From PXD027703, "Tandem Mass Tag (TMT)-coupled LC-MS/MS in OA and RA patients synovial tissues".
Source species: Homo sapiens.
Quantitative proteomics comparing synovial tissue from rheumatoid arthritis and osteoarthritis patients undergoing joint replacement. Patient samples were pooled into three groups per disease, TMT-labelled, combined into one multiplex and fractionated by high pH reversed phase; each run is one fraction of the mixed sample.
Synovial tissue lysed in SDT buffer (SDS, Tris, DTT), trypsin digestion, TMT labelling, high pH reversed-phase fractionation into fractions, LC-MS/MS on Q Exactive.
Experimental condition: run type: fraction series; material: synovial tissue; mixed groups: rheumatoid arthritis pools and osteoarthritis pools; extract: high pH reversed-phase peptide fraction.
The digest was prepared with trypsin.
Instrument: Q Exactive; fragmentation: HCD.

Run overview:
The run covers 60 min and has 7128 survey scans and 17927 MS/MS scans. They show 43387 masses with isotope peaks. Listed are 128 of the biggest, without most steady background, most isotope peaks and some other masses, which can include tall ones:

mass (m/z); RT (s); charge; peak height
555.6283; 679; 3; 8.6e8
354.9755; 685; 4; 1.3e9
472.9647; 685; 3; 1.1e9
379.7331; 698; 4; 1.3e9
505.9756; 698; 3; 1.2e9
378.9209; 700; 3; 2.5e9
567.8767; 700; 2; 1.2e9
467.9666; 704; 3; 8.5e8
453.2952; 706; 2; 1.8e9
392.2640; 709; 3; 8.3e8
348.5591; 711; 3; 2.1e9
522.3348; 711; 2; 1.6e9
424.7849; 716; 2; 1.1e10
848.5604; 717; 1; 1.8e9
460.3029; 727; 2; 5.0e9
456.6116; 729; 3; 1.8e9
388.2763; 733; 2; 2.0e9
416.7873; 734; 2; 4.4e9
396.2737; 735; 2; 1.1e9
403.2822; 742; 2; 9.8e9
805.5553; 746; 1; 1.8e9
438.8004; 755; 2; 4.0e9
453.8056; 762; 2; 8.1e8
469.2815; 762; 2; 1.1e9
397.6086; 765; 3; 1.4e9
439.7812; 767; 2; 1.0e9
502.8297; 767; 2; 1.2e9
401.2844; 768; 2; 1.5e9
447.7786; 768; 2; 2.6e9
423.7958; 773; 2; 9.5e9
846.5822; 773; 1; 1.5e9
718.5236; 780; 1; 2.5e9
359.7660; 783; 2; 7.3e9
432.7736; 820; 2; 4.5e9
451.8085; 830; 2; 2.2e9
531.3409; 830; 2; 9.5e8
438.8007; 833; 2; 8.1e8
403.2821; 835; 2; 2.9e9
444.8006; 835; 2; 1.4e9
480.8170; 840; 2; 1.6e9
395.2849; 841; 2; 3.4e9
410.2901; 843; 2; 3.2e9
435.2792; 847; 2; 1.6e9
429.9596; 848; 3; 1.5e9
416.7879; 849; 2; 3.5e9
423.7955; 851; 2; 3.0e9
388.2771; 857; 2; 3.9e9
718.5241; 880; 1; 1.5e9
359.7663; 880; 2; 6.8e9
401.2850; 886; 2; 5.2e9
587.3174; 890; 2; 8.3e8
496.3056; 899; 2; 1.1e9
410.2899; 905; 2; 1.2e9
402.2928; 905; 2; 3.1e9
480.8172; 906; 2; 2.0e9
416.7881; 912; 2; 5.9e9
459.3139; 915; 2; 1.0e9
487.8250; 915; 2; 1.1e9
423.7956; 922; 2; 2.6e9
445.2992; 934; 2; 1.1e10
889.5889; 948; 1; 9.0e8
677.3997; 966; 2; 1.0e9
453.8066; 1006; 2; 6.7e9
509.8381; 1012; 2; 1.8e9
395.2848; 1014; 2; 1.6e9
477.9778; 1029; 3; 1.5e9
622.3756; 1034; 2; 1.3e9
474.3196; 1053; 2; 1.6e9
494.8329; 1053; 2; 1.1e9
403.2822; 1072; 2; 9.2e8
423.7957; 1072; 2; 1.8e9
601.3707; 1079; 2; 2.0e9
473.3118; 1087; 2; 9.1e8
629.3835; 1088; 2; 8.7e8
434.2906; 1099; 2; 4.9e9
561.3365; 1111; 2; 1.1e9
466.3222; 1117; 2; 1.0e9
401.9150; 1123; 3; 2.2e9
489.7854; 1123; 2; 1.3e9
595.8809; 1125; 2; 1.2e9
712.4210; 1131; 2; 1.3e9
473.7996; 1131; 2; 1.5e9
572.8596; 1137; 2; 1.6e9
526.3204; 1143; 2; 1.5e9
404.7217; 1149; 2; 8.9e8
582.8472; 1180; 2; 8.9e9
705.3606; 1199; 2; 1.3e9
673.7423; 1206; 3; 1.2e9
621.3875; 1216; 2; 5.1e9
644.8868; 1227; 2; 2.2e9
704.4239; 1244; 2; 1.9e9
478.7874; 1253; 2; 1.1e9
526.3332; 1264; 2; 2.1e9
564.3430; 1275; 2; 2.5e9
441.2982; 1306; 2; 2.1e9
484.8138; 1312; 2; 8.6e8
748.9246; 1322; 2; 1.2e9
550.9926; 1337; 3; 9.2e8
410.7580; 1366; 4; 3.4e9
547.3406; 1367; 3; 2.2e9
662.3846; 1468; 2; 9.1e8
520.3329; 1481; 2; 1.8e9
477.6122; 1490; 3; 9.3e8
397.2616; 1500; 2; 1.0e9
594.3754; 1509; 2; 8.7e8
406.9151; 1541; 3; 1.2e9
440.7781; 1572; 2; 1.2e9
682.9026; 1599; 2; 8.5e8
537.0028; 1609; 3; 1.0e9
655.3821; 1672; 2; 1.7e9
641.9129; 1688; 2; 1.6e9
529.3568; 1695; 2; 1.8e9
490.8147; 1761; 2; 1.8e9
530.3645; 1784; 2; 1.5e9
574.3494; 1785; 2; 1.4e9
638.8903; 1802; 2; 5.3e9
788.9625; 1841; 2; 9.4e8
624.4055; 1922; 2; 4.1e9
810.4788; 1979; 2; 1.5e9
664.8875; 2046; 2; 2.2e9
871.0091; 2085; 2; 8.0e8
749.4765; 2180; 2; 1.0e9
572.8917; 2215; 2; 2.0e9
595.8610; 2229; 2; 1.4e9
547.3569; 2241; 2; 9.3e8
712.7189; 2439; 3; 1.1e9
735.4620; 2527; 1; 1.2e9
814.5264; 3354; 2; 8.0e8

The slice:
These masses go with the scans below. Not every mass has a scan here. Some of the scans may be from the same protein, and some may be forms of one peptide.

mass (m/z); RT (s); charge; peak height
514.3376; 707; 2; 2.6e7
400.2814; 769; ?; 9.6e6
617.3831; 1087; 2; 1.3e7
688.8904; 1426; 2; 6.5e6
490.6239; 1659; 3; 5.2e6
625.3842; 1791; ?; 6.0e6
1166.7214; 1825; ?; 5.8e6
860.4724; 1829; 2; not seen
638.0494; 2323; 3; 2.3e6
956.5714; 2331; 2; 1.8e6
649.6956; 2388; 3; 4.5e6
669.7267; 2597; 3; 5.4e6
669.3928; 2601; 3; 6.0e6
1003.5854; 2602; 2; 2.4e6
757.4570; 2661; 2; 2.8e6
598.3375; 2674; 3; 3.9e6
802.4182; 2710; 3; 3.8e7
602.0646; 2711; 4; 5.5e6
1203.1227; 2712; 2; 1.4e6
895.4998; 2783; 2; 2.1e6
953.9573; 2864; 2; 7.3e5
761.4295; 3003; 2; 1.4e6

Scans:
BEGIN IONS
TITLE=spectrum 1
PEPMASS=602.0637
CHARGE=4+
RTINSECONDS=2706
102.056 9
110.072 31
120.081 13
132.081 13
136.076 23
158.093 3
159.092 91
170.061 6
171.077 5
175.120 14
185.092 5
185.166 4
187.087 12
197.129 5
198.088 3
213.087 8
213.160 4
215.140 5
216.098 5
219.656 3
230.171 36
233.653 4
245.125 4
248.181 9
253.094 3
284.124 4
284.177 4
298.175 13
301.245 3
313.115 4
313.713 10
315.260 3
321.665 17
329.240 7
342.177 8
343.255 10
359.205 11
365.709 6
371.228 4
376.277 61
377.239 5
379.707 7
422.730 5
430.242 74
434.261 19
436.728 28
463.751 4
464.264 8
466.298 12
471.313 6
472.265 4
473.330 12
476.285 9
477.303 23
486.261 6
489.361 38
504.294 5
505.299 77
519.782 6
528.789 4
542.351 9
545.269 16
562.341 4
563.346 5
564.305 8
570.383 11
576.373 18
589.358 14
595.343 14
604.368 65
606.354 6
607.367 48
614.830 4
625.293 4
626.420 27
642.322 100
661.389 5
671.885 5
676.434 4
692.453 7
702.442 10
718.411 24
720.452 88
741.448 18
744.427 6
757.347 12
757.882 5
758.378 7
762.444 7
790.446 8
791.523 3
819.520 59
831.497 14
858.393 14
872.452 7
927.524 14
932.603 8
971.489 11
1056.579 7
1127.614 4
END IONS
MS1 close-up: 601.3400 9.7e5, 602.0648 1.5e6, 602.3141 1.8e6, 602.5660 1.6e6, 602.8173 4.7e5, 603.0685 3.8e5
Suggested sequence: (tmt)-FGAVWTGDNTAEWDHLK(tmt) 0.99
Protein: Neutral alpha-glucosidase AB (GANAB, Q14697)
Matched peaks: imm W (159.09); b3+ (505.30); b4+ (604.37); y1+ (376.28); y2+ (489.36); intact tag (230.17); imm H (110.07); y3+ (626.42); a3+ (477.30); b2+ (434.26); a4+ (576.37); y4+ (741.45); y5+ (927.52); imm F (120.08); y3++ (313.71); imm E (102.06); b5+ (790.45); y5++ (464.26); y7++ (564.31); y11++ M+1 (758.38); y6+ (1056.58); y6-H2O++ (519.78); y11++ (757.88); b1+ (377.24); y6++ (528.79); y8++ (614.83); y4++ (371.23); y7+ (1127.61)
Likely also present: (tmt)-VHEYNVLLETLSR, charge 3, m/z 601.34; its peaks: y1+ (175.12); b2+ (466.30); y4+ (476.29); b3+ (595.34); y6+ (718.41); y7+ (831.50); b5+ (872.45)

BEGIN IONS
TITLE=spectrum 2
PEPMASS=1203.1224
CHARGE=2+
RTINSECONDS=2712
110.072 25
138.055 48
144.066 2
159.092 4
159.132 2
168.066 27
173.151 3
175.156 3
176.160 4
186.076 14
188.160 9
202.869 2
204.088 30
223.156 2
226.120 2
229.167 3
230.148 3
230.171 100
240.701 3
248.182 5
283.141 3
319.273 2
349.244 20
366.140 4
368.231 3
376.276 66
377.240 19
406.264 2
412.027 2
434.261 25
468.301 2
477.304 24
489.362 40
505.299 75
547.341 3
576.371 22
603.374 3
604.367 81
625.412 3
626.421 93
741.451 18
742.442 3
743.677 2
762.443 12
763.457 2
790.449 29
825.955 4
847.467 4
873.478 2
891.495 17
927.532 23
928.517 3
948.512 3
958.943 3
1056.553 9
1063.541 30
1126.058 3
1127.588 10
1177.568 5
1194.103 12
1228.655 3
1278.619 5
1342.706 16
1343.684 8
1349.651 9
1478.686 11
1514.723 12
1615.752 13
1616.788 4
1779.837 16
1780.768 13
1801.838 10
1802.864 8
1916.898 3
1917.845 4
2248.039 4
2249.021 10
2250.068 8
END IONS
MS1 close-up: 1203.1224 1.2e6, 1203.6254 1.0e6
Same neutral mass as scan 1, in a different charge state and at about the same time. Recurring here: scan 1's b3+, b4+, b5+, y1+, y2+, y3+, y4+ and y5+.
Suggested sequence: (tmt)-FGAVWTGDNTAEWDHLK(tmt) 0.99
Protein: Neutral alpha-glucosidase AB (GANAB, Q14697)
Matched peaks: intact tag (230.17); y3+ (626.42); b4+ (604.37); b3+ (505.30); y1+ (376.28); y2+ (489.36); b8+ (1063.54); b5+ (790.45); b2+ (434.26); imm H (110.07); a3+ (477.30); y5+ (927.53); a4+ (576.37); a1+ (349.24); b1+ (377.24); y4+ (741.45); b6+ (891.50); y9+ (1342.71); b14+ (1779.84); y11+ (1514.72); precursor-H2O++ (1194.10); b12+ (1478.69); y13+ (1801.84); y7+ (1127.59); y6+ (1056.55); b11+ (1349.65); b10+ (1278.62); b9+ (1177.57); imm W (159.09); b7+ (948.51); y8+ (1228.66); b15++ (958.94); b15+ (1916.90); a2+ (406.26); b6-H2O+ (873.48)

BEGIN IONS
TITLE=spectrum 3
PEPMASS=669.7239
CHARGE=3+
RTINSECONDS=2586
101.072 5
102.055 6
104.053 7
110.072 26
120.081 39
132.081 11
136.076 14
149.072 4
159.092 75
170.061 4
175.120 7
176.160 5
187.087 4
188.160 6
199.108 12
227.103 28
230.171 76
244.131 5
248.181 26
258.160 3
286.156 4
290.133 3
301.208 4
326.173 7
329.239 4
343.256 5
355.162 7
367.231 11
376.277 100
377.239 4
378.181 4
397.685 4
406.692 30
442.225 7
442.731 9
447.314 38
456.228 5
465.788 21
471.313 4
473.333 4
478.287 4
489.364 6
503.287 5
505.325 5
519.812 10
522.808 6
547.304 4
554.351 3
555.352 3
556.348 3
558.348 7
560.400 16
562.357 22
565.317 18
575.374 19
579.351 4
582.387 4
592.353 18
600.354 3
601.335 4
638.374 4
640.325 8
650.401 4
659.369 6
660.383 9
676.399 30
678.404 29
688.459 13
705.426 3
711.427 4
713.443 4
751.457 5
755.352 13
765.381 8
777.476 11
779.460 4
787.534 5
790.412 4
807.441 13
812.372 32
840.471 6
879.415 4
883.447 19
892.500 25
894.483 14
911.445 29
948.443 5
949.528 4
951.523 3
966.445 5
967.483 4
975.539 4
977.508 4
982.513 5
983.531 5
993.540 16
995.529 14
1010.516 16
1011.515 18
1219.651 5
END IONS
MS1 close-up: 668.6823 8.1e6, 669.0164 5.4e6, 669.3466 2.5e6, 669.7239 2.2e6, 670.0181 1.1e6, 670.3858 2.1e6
Suggested sequence: (tmt)-FTSIVDTPEVIQAK(tmt) isolated at M+1 0.99
Protein: Nebulin (NEB, P20929)
Matched peaks: y1+ (376.28); intact tag (230.17); imm F (120.08); y2+ (447.31); b4+ (678.40); b6+ (892.50); y3+ (575.37); b3+ (565.32); b7+ (993.54); y4+ (688.46); b5+ (777.48); internal-PEV (326.17); y3-NH3+ (558.35); imm E (102.06); b9+ (1219.65); imm Q (101.07); y5+ (787.53); b2+ (478.29); b7-H2O+ (975.54); b3-H2O+ (547.30); b1+ (377.24)

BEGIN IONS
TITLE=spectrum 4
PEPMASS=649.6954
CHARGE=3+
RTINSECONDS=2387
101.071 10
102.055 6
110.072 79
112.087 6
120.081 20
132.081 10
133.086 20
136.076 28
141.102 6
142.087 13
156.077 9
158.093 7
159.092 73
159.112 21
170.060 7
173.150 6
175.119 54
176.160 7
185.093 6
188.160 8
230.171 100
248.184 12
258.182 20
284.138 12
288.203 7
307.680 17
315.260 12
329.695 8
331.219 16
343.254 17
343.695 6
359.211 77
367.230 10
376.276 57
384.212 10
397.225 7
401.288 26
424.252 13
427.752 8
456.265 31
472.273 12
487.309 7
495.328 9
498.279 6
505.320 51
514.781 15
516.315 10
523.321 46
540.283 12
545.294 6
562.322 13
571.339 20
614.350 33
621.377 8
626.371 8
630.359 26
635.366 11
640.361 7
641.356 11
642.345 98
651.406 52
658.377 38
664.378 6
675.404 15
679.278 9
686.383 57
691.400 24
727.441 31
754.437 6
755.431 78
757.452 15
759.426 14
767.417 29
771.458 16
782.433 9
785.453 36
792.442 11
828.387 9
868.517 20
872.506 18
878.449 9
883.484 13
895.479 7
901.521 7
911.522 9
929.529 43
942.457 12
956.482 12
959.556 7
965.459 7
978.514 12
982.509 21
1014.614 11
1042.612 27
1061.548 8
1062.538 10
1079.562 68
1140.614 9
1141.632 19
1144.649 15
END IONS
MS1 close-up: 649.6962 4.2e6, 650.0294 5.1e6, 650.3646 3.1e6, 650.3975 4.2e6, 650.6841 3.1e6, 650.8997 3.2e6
Suggested sequence: (tmt)-EPWLLPSQHNDIIR 0.99
Protein: Neutral alpha-glucosidase AB (GANAB, Q14697)
Matched peaks: intact tag (230.17); b3+ (642.35); imm H (110.07); b4+ (755.43); b1+ (359.21); imm W (159.09); y9+ (1079.56); y1+ (175.12); a3+ (614.35); b2+ (456.27); a4+ (727.44); y6+ (767.42); y3+ (401.29); y5+ (630.36); y8+ (982.51); b5+ (868.52); a1+ (331.22); y9++ (540.28); y6++ (384.21); imm Q (101.07); y4+ (516.32); y9-NH3+ (1062.54); internal-PSQHND (679.28); y7-NH3+ (878.45); y9-H2O+ (1061.55); y1-NH3+ (158.09); y7+ (895.48); y2+ (288.20); internal-PWL (397.23); imm E (102.06); imm R-NH3 (112.09)

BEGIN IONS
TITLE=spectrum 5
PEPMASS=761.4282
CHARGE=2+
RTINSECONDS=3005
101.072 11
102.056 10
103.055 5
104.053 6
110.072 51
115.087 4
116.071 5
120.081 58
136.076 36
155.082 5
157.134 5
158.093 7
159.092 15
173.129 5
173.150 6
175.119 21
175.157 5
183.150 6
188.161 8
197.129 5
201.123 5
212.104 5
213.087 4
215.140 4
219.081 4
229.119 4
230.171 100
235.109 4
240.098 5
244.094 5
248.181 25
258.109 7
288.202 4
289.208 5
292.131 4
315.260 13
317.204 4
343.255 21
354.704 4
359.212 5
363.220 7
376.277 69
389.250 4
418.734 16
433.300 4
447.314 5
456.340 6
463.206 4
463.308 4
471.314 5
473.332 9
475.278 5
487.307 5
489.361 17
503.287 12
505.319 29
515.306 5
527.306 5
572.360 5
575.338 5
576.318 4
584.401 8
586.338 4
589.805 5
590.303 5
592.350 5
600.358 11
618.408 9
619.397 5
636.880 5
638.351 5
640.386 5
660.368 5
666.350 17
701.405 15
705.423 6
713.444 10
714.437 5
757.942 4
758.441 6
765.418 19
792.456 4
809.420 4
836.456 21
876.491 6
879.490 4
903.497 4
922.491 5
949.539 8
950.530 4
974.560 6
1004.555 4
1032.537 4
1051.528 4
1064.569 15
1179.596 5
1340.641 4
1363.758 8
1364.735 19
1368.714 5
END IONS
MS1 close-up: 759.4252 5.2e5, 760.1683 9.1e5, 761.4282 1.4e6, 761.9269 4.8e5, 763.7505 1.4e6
Suggested sequence: (tmt)-LQEIYQELTR 0.99
Protein: C-type lectin domain family 4 member M (CLEC4M, Q9H2X3) (or a close relative)
Matched peaks: intact tag (230.17); imm Y (136.08); y1+ (175.12); b1+ (343.26); a1+ (315.26); imm Q (101.07); b3+ (600.36); imm E (102.06); b4+ (713.44); y1-NH3+ (158.09); b5+ (876.49); a3+ (572.36); b2+ (471.31); y9++ (590.30); y7+ (922.49); y9+ (1179.60); b6+ (1004.56); y6+ (809.42); y3+ (389.25); y8+ (1051.53)

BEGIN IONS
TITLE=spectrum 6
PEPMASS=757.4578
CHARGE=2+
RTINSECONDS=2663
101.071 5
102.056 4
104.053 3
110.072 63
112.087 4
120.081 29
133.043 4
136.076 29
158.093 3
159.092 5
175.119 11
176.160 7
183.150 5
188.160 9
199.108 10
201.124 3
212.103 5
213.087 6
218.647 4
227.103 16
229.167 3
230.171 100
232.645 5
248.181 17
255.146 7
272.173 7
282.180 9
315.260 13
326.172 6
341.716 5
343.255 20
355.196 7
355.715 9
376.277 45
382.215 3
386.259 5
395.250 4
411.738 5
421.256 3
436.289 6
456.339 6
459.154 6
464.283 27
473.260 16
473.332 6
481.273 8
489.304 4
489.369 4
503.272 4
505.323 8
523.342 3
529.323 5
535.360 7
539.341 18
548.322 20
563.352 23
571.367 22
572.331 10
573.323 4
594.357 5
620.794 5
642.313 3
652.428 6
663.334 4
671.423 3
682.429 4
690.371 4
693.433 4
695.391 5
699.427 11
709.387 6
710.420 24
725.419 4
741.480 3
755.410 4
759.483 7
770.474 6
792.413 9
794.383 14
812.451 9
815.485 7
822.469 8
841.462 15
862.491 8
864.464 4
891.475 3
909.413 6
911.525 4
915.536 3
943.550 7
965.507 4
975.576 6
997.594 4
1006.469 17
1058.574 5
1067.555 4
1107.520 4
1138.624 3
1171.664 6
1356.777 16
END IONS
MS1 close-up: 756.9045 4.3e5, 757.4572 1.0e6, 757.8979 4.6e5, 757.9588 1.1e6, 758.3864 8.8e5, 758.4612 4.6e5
Suggested sequence: (tmt)-ILDQYLYK(tmt) 0.99
Protein: Nebulin (NEB, P20929)
Matched peaks: intact tag (230.17); y1+ (376.28); imm Y (136.08); b3+ (571.37); b1+ (343.26); y2+ (539.34); a1+ (315.26); b4+ (699.43); b5+ (862.49); y5+ (943.55); y4+ (815.49); b6+ (975.58); y3+ (652.43); y7+ (1171.66); b2+ (456.34); imm Q (101.07); y6+ (1058.57)

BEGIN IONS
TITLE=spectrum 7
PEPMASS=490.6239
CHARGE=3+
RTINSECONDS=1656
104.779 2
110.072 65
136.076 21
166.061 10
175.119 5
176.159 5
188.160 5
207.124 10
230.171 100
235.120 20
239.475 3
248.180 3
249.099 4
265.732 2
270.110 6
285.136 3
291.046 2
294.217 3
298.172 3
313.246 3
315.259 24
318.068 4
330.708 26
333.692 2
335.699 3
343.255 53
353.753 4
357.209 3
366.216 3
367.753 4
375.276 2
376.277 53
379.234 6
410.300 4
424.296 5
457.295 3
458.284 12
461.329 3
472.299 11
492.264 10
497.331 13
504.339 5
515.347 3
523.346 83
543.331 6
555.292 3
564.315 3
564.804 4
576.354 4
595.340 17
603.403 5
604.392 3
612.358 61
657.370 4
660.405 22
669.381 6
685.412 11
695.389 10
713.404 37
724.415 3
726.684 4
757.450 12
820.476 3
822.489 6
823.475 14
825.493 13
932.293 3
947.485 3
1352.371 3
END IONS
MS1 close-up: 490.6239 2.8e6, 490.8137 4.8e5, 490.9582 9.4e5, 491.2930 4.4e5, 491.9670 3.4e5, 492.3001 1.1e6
Suggested sequence: (tmt)-LPGDTPHFK(tmt) 0.99
Protein: Nebulin (NEB, P20929)
Matched peaks: intact tag (230.17); y2+ (523.35); imm H (110.07); b4+ (612.36); b1+ (343.26); y1+ (376.28); b5+ (713.40); y3++ (330.71); a1+ (315.26); y3+ (660.41); internal-PH (235.12); b3+ (497.33); a5+ (685.41); internal-PH-CO (207.12); b5-H2O+ (695.39); internal-PGD (270.11); y4++ (379.23); internal-HF (285.14)

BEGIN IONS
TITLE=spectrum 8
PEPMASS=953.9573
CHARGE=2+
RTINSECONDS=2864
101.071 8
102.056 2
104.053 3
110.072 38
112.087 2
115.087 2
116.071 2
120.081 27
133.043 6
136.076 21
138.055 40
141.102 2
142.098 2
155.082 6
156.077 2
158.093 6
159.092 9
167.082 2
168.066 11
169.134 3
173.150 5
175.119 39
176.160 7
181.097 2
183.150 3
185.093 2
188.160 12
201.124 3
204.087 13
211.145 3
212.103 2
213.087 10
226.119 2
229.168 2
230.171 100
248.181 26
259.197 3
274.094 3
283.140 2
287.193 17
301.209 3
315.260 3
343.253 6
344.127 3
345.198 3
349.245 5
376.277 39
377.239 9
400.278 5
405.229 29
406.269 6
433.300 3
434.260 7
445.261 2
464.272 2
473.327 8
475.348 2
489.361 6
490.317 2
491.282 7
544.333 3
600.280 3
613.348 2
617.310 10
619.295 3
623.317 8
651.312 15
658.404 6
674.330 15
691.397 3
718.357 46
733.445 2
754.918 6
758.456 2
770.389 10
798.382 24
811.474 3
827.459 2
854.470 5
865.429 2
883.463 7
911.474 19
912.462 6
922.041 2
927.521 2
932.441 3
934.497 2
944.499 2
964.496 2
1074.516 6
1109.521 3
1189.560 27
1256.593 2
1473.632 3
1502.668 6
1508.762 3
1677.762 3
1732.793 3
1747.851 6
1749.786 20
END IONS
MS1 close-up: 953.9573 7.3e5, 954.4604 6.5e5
Suggested sequence: (tmt)-GFGC(cam)FLYDTPDMVR 0.99
Protein: Nebulin (NEB, P20929)
Matched peaks: intact tag (230.17); y6+ (718.36); y1+ (175.12); y3+ (405.23); b8+ (1189.56); imm F (120.08); b5+ (798.38); imm Y (136.08); b6+ (911.47); b1+ (287.19); b4+ (651.31); a5+ (770.39); y5+ (617.31); a4+ (623.32); b2+ (434.26); b3+ (491.28); y1-NH3+ (158.09); imm C(cam) (133.04); a2+ (406.27); b7+ (1074.52); b11+ (1502.67); imm M (104.05); internal-PDM (344.13); a1+ (259.20); y5-NH3+ (600.28); b13+ (1732.79); y12+ (1473.63); y9+ (1109.52); y10+ (1256.59); imm R-NH3 (112.09)

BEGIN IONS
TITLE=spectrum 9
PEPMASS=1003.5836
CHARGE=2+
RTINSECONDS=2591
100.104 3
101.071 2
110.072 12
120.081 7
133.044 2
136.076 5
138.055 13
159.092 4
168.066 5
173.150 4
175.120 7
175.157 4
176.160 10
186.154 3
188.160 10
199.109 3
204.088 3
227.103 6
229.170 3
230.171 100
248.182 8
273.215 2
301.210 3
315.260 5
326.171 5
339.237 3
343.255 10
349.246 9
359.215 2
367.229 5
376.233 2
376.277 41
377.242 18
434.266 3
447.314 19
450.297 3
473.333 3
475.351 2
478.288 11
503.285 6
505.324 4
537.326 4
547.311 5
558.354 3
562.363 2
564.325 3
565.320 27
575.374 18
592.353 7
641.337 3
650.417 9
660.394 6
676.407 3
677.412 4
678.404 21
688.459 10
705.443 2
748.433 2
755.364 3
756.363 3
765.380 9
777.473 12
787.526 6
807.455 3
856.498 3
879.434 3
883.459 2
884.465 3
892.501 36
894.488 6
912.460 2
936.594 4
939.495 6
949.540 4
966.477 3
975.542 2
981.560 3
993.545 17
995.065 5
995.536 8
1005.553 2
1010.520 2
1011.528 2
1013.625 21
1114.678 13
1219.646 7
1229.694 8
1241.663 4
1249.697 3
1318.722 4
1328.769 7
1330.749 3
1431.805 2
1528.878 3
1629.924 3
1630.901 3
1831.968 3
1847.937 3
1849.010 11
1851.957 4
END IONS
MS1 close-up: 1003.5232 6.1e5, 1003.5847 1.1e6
Suggested sequence: (tmt)-FTSIVDTPEVIQAK(tmt) 0.99
Protein: Nebulin (NEB, P20929)
Matched peaks: intact tag (230.17); y1+ (376.28); b6+ (892.50); b3+ (565.32); b4+ (678.40); y7+ (1013.63); y2+ (447.31); y3+ (575.37); b1+ (377.24); b7+ (993.55); y8+ (1114.68); b5+ (777.47); b2+ (478.29); y4+ (688.46); a1+ (349.25); y9+ (1229.69); y10+ (1328.77); imm F (120.08); b9+ (1219.65); y5+ (787.53); internal-PE (227.10); b4-H2O+ (660.39); internal-PEV (326.17); b3-H2O+ (547.31); precursor-NH3++ (995.07); a3+ (537.33); b10+ (1318.72); b13+ (1630.90); a2+ (450.30); y12+ (1528.88); internal-TP (199.11); y3-NH3+ (558.35); y13+ (1629.92); b7-H2O+ (975.54); b11+ (1431.81); imm Q (101.07)

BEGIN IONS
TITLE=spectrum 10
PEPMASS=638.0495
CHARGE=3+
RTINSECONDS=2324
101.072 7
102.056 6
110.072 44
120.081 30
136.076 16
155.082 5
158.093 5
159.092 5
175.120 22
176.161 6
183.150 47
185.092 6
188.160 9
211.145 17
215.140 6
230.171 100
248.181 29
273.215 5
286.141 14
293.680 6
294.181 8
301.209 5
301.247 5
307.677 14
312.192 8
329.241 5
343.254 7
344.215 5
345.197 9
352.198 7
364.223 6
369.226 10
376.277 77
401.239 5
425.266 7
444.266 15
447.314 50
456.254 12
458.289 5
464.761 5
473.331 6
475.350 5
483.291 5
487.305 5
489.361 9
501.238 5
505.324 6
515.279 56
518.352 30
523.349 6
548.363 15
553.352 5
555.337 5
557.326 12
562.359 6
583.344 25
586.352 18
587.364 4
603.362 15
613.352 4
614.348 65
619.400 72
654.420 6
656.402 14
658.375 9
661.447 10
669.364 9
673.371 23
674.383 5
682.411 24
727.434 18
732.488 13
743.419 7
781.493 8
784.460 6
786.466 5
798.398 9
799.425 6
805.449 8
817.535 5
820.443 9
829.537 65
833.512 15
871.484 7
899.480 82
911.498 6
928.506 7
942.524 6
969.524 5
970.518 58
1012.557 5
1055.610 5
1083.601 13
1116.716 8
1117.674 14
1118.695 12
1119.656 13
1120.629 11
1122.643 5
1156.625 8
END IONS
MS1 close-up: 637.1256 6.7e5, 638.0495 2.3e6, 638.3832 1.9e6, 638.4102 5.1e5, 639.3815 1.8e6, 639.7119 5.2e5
Suggested sequence: (tmt)-GNNVLGDAIPITAAK(tmt) 0.99
Protein: Nebulin (NEB, P20929)
Matched peaks: intact tag (230.17); b7+ (899.48); y1+ (376.28); y4+ (619.40); y6+ (829.54); b4+ (614.35); b8+ (970.52); b3+ (515.28); y2+ (447.31); y3+ (518.35); b5+ (727.43); a4+ (586.35); internal-LGD (286.14); b9+ (1083.60); y5+ (732.49); internal-PIT-H2O (294.18); internal-PIT (312.19); a7+ (871.48); b6+ (784.46); a8+ (942.52); a9+ (1055.61); b2+ (401.24)

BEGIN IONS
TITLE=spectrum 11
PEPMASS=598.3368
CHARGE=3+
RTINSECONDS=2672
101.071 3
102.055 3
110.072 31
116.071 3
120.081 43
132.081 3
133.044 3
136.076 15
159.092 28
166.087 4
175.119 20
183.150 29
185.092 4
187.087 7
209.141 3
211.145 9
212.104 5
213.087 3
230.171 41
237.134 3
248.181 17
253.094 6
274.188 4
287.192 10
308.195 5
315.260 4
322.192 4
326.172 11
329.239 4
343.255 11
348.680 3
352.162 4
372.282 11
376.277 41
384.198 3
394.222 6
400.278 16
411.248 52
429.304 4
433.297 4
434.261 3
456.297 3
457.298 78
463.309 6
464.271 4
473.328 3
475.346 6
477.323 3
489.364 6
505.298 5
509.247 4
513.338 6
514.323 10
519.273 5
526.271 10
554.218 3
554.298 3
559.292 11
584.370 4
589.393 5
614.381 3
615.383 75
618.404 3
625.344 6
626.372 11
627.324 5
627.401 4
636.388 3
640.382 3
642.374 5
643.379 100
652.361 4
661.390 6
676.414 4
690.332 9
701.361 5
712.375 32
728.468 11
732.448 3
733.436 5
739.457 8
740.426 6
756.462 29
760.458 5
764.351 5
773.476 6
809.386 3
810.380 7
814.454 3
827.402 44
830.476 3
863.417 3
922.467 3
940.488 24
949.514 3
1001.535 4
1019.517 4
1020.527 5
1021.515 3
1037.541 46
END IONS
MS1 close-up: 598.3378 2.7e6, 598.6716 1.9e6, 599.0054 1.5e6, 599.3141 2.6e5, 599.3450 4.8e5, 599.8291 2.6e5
Suggested sequence: (tmt)-GIGWIPLDSVDHVR 0.99
Protein: Nebulin (NEB, P20929)
Matched peaks: b4+ (643.38); b3+ (457.30); a4+ (615.38); y3+ (411.25); y9+ (1037.54); y7+ (827.40); intact tag (230.17); y6+ (712.38); imm H (110.07); internal-IP-CO (183.15); b5+ (756.46); imm W (159.09); y8+ (940.49); y1+ (175.12); b2+ (400.28); a5+ (728.47); a2+ (372.28); internal-PLD (326.17); b1+ (287.19); y4+ (526.27); internal-IP (211.15); y7-NH3+ (810.38); y3-NH3+ (394.22); internal-DH (253.09); y5+ (625.34); y9++ (519.27); y2+ (274.19); y4-NH3+ (509.25); internal-VDH (352.16); a3+ (429.30); internal-HV (237.13); y7-H2O+ (809.39); internal-HV-CO (209.14)

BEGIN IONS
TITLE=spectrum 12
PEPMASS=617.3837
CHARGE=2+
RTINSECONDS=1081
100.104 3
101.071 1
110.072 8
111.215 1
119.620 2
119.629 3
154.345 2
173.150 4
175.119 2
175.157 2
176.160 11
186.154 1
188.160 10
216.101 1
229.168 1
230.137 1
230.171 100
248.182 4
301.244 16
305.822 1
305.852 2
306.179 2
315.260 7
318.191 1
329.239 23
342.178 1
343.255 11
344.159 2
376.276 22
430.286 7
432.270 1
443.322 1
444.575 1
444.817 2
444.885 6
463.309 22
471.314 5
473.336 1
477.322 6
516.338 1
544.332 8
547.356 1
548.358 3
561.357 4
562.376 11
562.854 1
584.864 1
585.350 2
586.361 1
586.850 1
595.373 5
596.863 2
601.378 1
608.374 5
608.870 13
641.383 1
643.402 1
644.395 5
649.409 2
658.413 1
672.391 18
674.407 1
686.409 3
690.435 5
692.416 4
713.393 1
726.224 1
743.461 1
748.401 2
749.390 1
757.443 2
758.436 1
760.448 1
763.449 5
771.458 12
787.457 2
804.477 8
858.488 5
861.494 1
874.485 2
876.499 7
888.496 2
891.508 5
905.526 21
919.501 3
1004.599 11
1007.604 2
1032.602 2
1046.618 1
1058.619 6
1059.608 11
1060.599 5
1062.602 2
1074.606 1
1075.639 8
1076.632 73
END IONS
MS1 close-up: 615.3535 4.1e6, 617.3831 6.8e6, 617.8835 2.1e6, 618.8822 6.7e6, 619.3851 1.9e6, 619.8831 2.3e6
Suggested sequence: (tmt)-VTNQVSK(tmt) 0.99
Protein: Nebulin (NEB, P20929)
Matched peaks: intact tag (230.17); b1+ (329.24); y2+ (463.31); y1+ (376.28); y6+ (905.53); b4+ (672.39); a1+ (301.24); precursor-NH3++ (608.87); b5+ (771.46); y3+ (562.38); y5+ (804.48); b3+ (544.33); b2+ (430.29); b6+ (858.49); a4+ (644.40); precursor-H2O++ (608.37); y4+ (690.44); y5-NH3+ (787.46); y6-NH3+ (888.50); internal-TNQ (344.16); a5+ (743.46); imm Q (101.07); internal-NQV (342.18); a3+ (516.34)

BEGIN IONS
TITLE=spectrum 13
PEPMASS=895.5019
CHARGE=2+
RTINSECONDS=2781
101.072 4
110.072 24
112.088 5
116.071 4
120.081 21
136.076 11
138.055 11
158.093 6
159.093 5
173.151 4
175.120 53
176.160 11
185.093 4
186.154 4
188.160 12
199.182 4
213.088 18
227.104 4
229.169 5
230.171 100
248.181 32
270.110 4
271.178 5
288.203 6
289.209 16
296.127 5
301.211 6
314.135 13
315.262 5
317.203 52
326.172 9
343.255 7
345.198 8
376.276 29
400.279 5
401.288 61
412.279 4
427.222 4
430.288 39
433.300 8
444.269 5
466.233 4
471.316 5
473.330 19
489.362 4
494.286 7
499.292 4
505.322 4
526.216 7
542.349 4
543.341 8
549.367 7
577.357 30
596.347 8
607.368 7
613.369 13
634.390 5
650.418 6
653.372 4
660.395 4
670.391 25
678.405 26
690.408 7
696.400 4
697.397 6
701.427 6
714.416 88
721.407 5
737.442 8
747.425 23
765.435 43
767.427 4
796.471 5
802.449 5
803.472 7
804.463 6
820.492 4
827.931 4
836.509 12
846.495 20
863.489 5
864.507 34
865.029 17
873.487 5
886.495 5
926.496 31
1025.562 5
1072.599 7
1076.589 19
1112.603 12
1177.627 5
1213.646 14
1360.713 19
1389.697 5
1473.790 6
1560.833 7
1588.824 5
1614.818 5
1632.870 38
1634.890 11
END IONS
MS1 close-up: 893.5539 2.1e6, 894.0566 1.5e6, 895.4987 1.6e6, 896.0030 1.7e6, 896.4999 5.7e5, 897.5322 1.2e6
Suggested sequence: (tmt)-SIFTSVPDTPDLLR 0.99
Protein: Nebulin (NEB, P20929)
Matched peaks: intact tag (230.17); y6+ (714.42); y3+ (401.29); y1+ (175.12); b1+ (317.20); b5+ (765.44); b2+ (430.29); b6+ (864.51); y8+ (926.50); b3+ (577.36); b4+ (678.41); b5-H2O+ (747.43); imm F (120.08); b6-H2O+ (846.50); y12+ (1360.71); b8+ (1076.59); internal-PD (213.09); a1+ (289.21); y11+ (1213.65); y5+ (613.37); internal-PDT (314.14); y10+ (1112.60); a6+ (836.51); internal-PDL (326.17); y5-NH3+ (596.35); a5+ (737.44); internal-PDTPD (526.22); a3+ (549.37); y2+ (288.20); y1-NH3+ (158.09); y13+ (1473.79); y6-NH3+ (697.40); y9+ (1025.56); precursor-H2O++ (886.50); b9+ (1177.63); y2-NH3+ (271.18); internal-PDT-H2O (296.13); imm R-NH3 (112.09); y6-H2O+ (696.40); b2-H2O+ (412.28); internal-PD-CO (185.09); b4-H2O+ (660.40); y4-NH3+ (499.29); internal-TPDL (427.22)

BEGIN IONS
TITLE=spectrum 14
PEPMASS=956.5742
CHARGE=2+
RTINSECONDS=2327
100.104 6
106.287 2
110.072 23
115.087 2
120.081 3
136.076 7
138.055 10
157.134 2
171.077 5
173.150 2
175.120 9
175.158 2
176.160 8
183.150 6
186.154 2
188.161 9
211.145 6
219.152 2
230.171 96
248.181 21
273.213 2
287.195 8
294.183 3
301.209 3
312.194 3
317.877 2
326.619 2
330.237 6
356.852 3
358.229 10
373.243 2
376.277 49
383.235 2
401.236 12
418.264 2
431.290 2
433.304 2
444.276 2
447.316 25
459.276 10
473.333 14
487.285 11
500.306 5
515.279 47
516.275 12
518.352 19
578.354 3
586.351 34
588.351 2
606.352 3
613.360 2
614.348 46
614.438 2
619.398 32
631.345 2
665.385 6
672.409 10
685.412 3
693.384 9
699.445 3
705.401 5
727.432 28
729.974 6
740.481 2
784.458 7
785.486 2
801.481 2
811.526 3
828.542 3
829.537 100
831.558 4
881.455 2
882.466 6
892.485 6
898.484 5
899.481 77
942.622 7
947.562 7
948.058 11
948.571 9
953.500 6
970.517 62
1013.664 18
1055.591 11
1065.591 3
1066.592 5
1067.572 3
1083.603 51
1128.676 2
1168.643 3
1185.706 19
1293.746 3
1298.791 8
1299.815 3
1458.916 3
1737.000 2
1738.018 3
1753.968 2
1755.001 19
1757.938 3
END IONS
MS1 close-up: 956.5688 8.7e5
The same neutral mass as scan 10, at another charge and at about the same time. Recurring here: scan 10's b7+, b8+, b9+, y1+, y2+, y3+, y4+ and y6+.
Suggested sequence: (tmt)-GNNVLGDAIPITAAK(tmt) 0.99
Protein: Nebulin (NEB, P20929)
Matched peaks: y6+ (829.54); intact tag (230.17); b7+ (899.48); b8+ (970.52); b9+ (1083.60); y1+ (376.28); b3+ (515.28); b4+ (614.35); a4+ (586.35); y4+ (619.40); b5+ (727.43); y2+ (447.32); y3+ (518.35); y10+ (1185.71); y8+ (1013.66); b2+ (401.24); a3+ (487.29); precursor-NH3++ (948.06); y11+ (1298.79); b1+ (287.20); b6+ (784.46); y7+ (942.62); precursor-H2O++ (947.56); internal-IP-CO (183.15); b8-NH3+ (953.50); internal-IP (211.15); y6-H2O+ (811.53); internal-PIT (312.19); b11+ (1293.75); internal-PIT-H2O (294.18); b9-H2O+ (1065.59); a2+ (373.24); y9+ (1128.68)

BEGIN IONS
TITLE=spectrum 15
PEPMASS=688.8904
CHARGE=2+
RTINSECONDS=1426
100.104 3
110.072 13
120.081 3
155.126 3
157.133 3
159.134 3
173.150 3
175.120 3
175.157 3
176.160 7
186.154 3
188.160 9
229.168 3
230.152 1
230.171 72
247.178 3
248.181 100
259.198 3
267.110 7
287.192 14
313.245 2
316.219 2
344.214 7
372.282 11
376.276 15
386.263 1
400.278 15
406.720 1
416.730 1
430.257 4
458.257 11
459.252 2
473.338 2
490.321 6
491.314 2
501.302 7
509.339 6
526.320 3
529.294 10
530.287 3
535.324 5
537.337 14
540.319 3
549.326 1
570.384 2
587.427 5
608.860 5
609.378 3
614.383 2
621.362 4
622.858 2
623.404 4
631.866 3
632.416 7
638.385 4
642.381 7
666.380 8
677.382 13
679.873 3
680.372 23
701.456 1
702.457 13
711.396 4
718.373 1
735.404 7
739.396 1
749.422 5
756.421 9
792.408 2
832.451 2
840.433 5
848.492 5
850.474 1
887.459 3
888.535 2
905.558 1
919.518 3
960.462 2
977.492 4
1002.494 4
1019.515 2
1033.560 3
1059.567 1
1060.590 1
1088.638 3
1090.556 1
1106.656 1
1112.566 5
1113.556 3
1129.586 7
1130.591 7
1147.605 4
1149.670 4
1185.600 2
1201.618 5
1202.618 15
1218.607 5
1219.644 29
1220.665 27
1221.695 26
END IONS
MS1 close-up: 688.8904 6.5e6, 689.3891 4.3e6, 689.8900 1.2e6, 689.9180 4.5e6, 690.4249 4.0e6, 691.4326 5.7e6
Suggested sequence: (tmt)-NNALNMNK(tmt) 0.99
Protein: Nebulin (NEB, P20929)
Matched peaks: intact tag (230.17); precursor-NH3++ (680.37); y1+ (376.28); b2+ (458.26); b3+ (529.29); b5+ (756.42); b4+ (642.38); y4+ (735.40); a3+ (501.30); b1+ (344.21); y2+ (490.32); y5+ (848.49); y3+ (621.36); a2+ (430.26); b6+ (887.46); y7+ (1033.56); y6+ (919.52); a4+ (614.38); a1+ (316.22); b5-NH3+ (739.40); y4-NH3+ (718.37)

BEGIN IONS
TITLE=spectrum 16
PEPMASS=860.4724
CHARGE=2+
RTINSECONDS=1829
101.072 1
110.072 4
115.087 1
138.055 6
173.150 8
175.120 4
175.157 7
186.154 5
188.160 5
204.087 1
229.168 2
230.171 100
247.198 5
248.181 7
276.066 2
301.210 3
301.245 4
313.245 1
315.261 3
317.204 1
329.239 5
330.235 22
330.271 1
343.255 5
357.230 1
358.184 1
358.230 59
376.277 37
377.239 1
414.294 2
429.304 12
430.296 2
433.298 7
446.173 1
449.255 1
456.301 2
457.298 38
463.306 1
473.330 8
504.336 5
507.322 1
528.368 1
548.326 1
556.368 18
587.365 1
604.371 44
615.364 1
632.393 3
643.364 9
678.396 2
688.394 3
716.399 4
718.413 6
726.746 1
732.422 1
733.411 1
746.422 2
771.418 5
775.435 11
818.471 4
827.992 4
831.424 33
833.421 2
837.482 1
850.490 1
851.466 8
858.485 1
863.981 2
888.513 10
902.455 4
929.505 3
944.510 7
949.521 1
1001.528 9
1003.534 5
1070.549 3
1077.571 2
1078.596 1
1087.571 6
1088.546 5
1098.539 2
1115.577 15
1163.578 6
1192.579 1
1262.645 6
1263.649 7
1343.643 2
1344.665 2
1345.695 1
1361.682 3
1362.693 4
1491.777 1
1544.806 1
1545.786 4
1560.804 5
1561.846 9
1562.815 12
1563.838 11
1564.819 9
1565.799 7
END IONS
Suggested sequence: (tmt)-QVADQMWQAGK(tmt) 0.99
Protein: Protein YIPF3 (YIPF3, Q9GZM5)
Matched peaks: intact tag (230.17); b1+ (358.23); b2+ (457.30); y1+ (376.28); a1+ (330.24); a2+ (429.30); b4+ (643.36); precursor-H2O++ (851.47); y2+ (433.30); y9+ (1263.65); y3+ (504.34); b5+ (771.42); b7+ (1088.55); y5+ (818.47); y10+ (1362.69); b6+ (902.46); b7-H2O+ (1070.55); y4+ (632.39); b10+ (1344.67); y7+ (1077.57); y6+ (949.52); y4-NH3+ (615.36); y10-NH3+ (1345.70); imm Q (101.07); y8+ (1192.58); internal-ADQM (446.17)
Likely also present: (tmt)-QVVC(cam)DLGNPMK(tmt), charge 2, m/z 859.97; its peaks: b3+ (556.37); y3+ (604.37); b4+ (716.40); y4+ (718.41); y5+ (775.44); b5+ (831.42); b6+ (944.51); b7+ (1001.53); b8+ (1115.58); y8+ (1163.58); y9+ (1262.65)

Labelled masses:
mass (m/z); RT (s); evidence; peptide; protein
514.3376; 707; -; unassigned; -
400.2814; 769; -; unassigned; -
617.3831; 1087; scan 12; (tmt)-VTNQVSK(tmt); NEB
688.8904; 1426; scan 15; (tmt)-NNALNMNK(tmt); NEB
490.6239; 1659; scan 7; (tmt)-LPGDTPHFK(tmt); NEB
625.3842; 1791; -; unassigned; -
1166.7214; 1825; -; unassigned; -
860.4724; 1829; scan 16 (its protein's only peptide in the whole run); (tmt)-QVADQMWQAGK(tmt); YIPF3 (rests on one peptide)
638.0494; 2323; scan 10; (tmt)-GNNVLGDAIPITAAK(tmt); NEB
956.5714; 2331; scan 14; (tmt)-GNNVLGDAIPITAAK(tmt); NEB
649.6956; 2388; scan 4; (tmt)-EPWLLPSQHNDIIR; GANAB
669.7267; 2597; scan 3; (tmt)-FTSIVDTPEVIQAK(tmt) isolated at M+1; NEB
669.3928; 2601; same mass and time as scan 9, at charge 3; (tmt)-FTSIVDTPEVIQAK(tmt); NEB
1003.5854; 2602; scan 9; (tmt)-FTSIVDTPEVIQAK(tmt); NEB
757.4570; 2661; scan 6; (tmt)-ILDQYLYK(tmt); NEB
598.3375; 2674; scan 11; (tmt)-GIGWIPLDSVDHVR; NEB
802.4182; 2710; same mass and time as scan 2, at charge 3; (tmt)-FGAVWTGDNTAEWDHLK(tmt); GANAB
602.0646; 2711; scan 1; (tmt)-FGAVWTGDNTAEWDHLK(tmt); GANAB
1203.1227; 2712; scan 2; (tmt)-FGAVWTGDNTAEWDHLK(tmt); GANAB
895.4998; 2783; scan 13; (tmt)-SIFTSVPDTPDLLR; NEB
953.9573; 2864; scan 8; (tmt)-GFGC(cam)FLYDTPDMVR; NEB
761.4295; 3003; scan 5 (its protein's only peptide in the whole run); (tmt)-LQEIYQELTR; CLEC4M (or a close relative) (rests on one peptide)

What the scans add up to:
- Scans 1, 2 and 4: 2 peptides of Neutral alpha-glucosidase AB (GANAB, Q14697). These scans cover residues 611-627 and 685-698 of its 944 residues.
- Scans 3, 6, 7, 8, 9, 10, 11, 12, 13, 14 and 15: 9 peptides of Nebulin (NEB, P20929). These scans cover residues 268-274, 1307-1321, 3199-3206, 4400-4413, 5909-5916, 6064-6077, 6664-6672, 6801-6814 and 6871-6884 of its 8525 residues.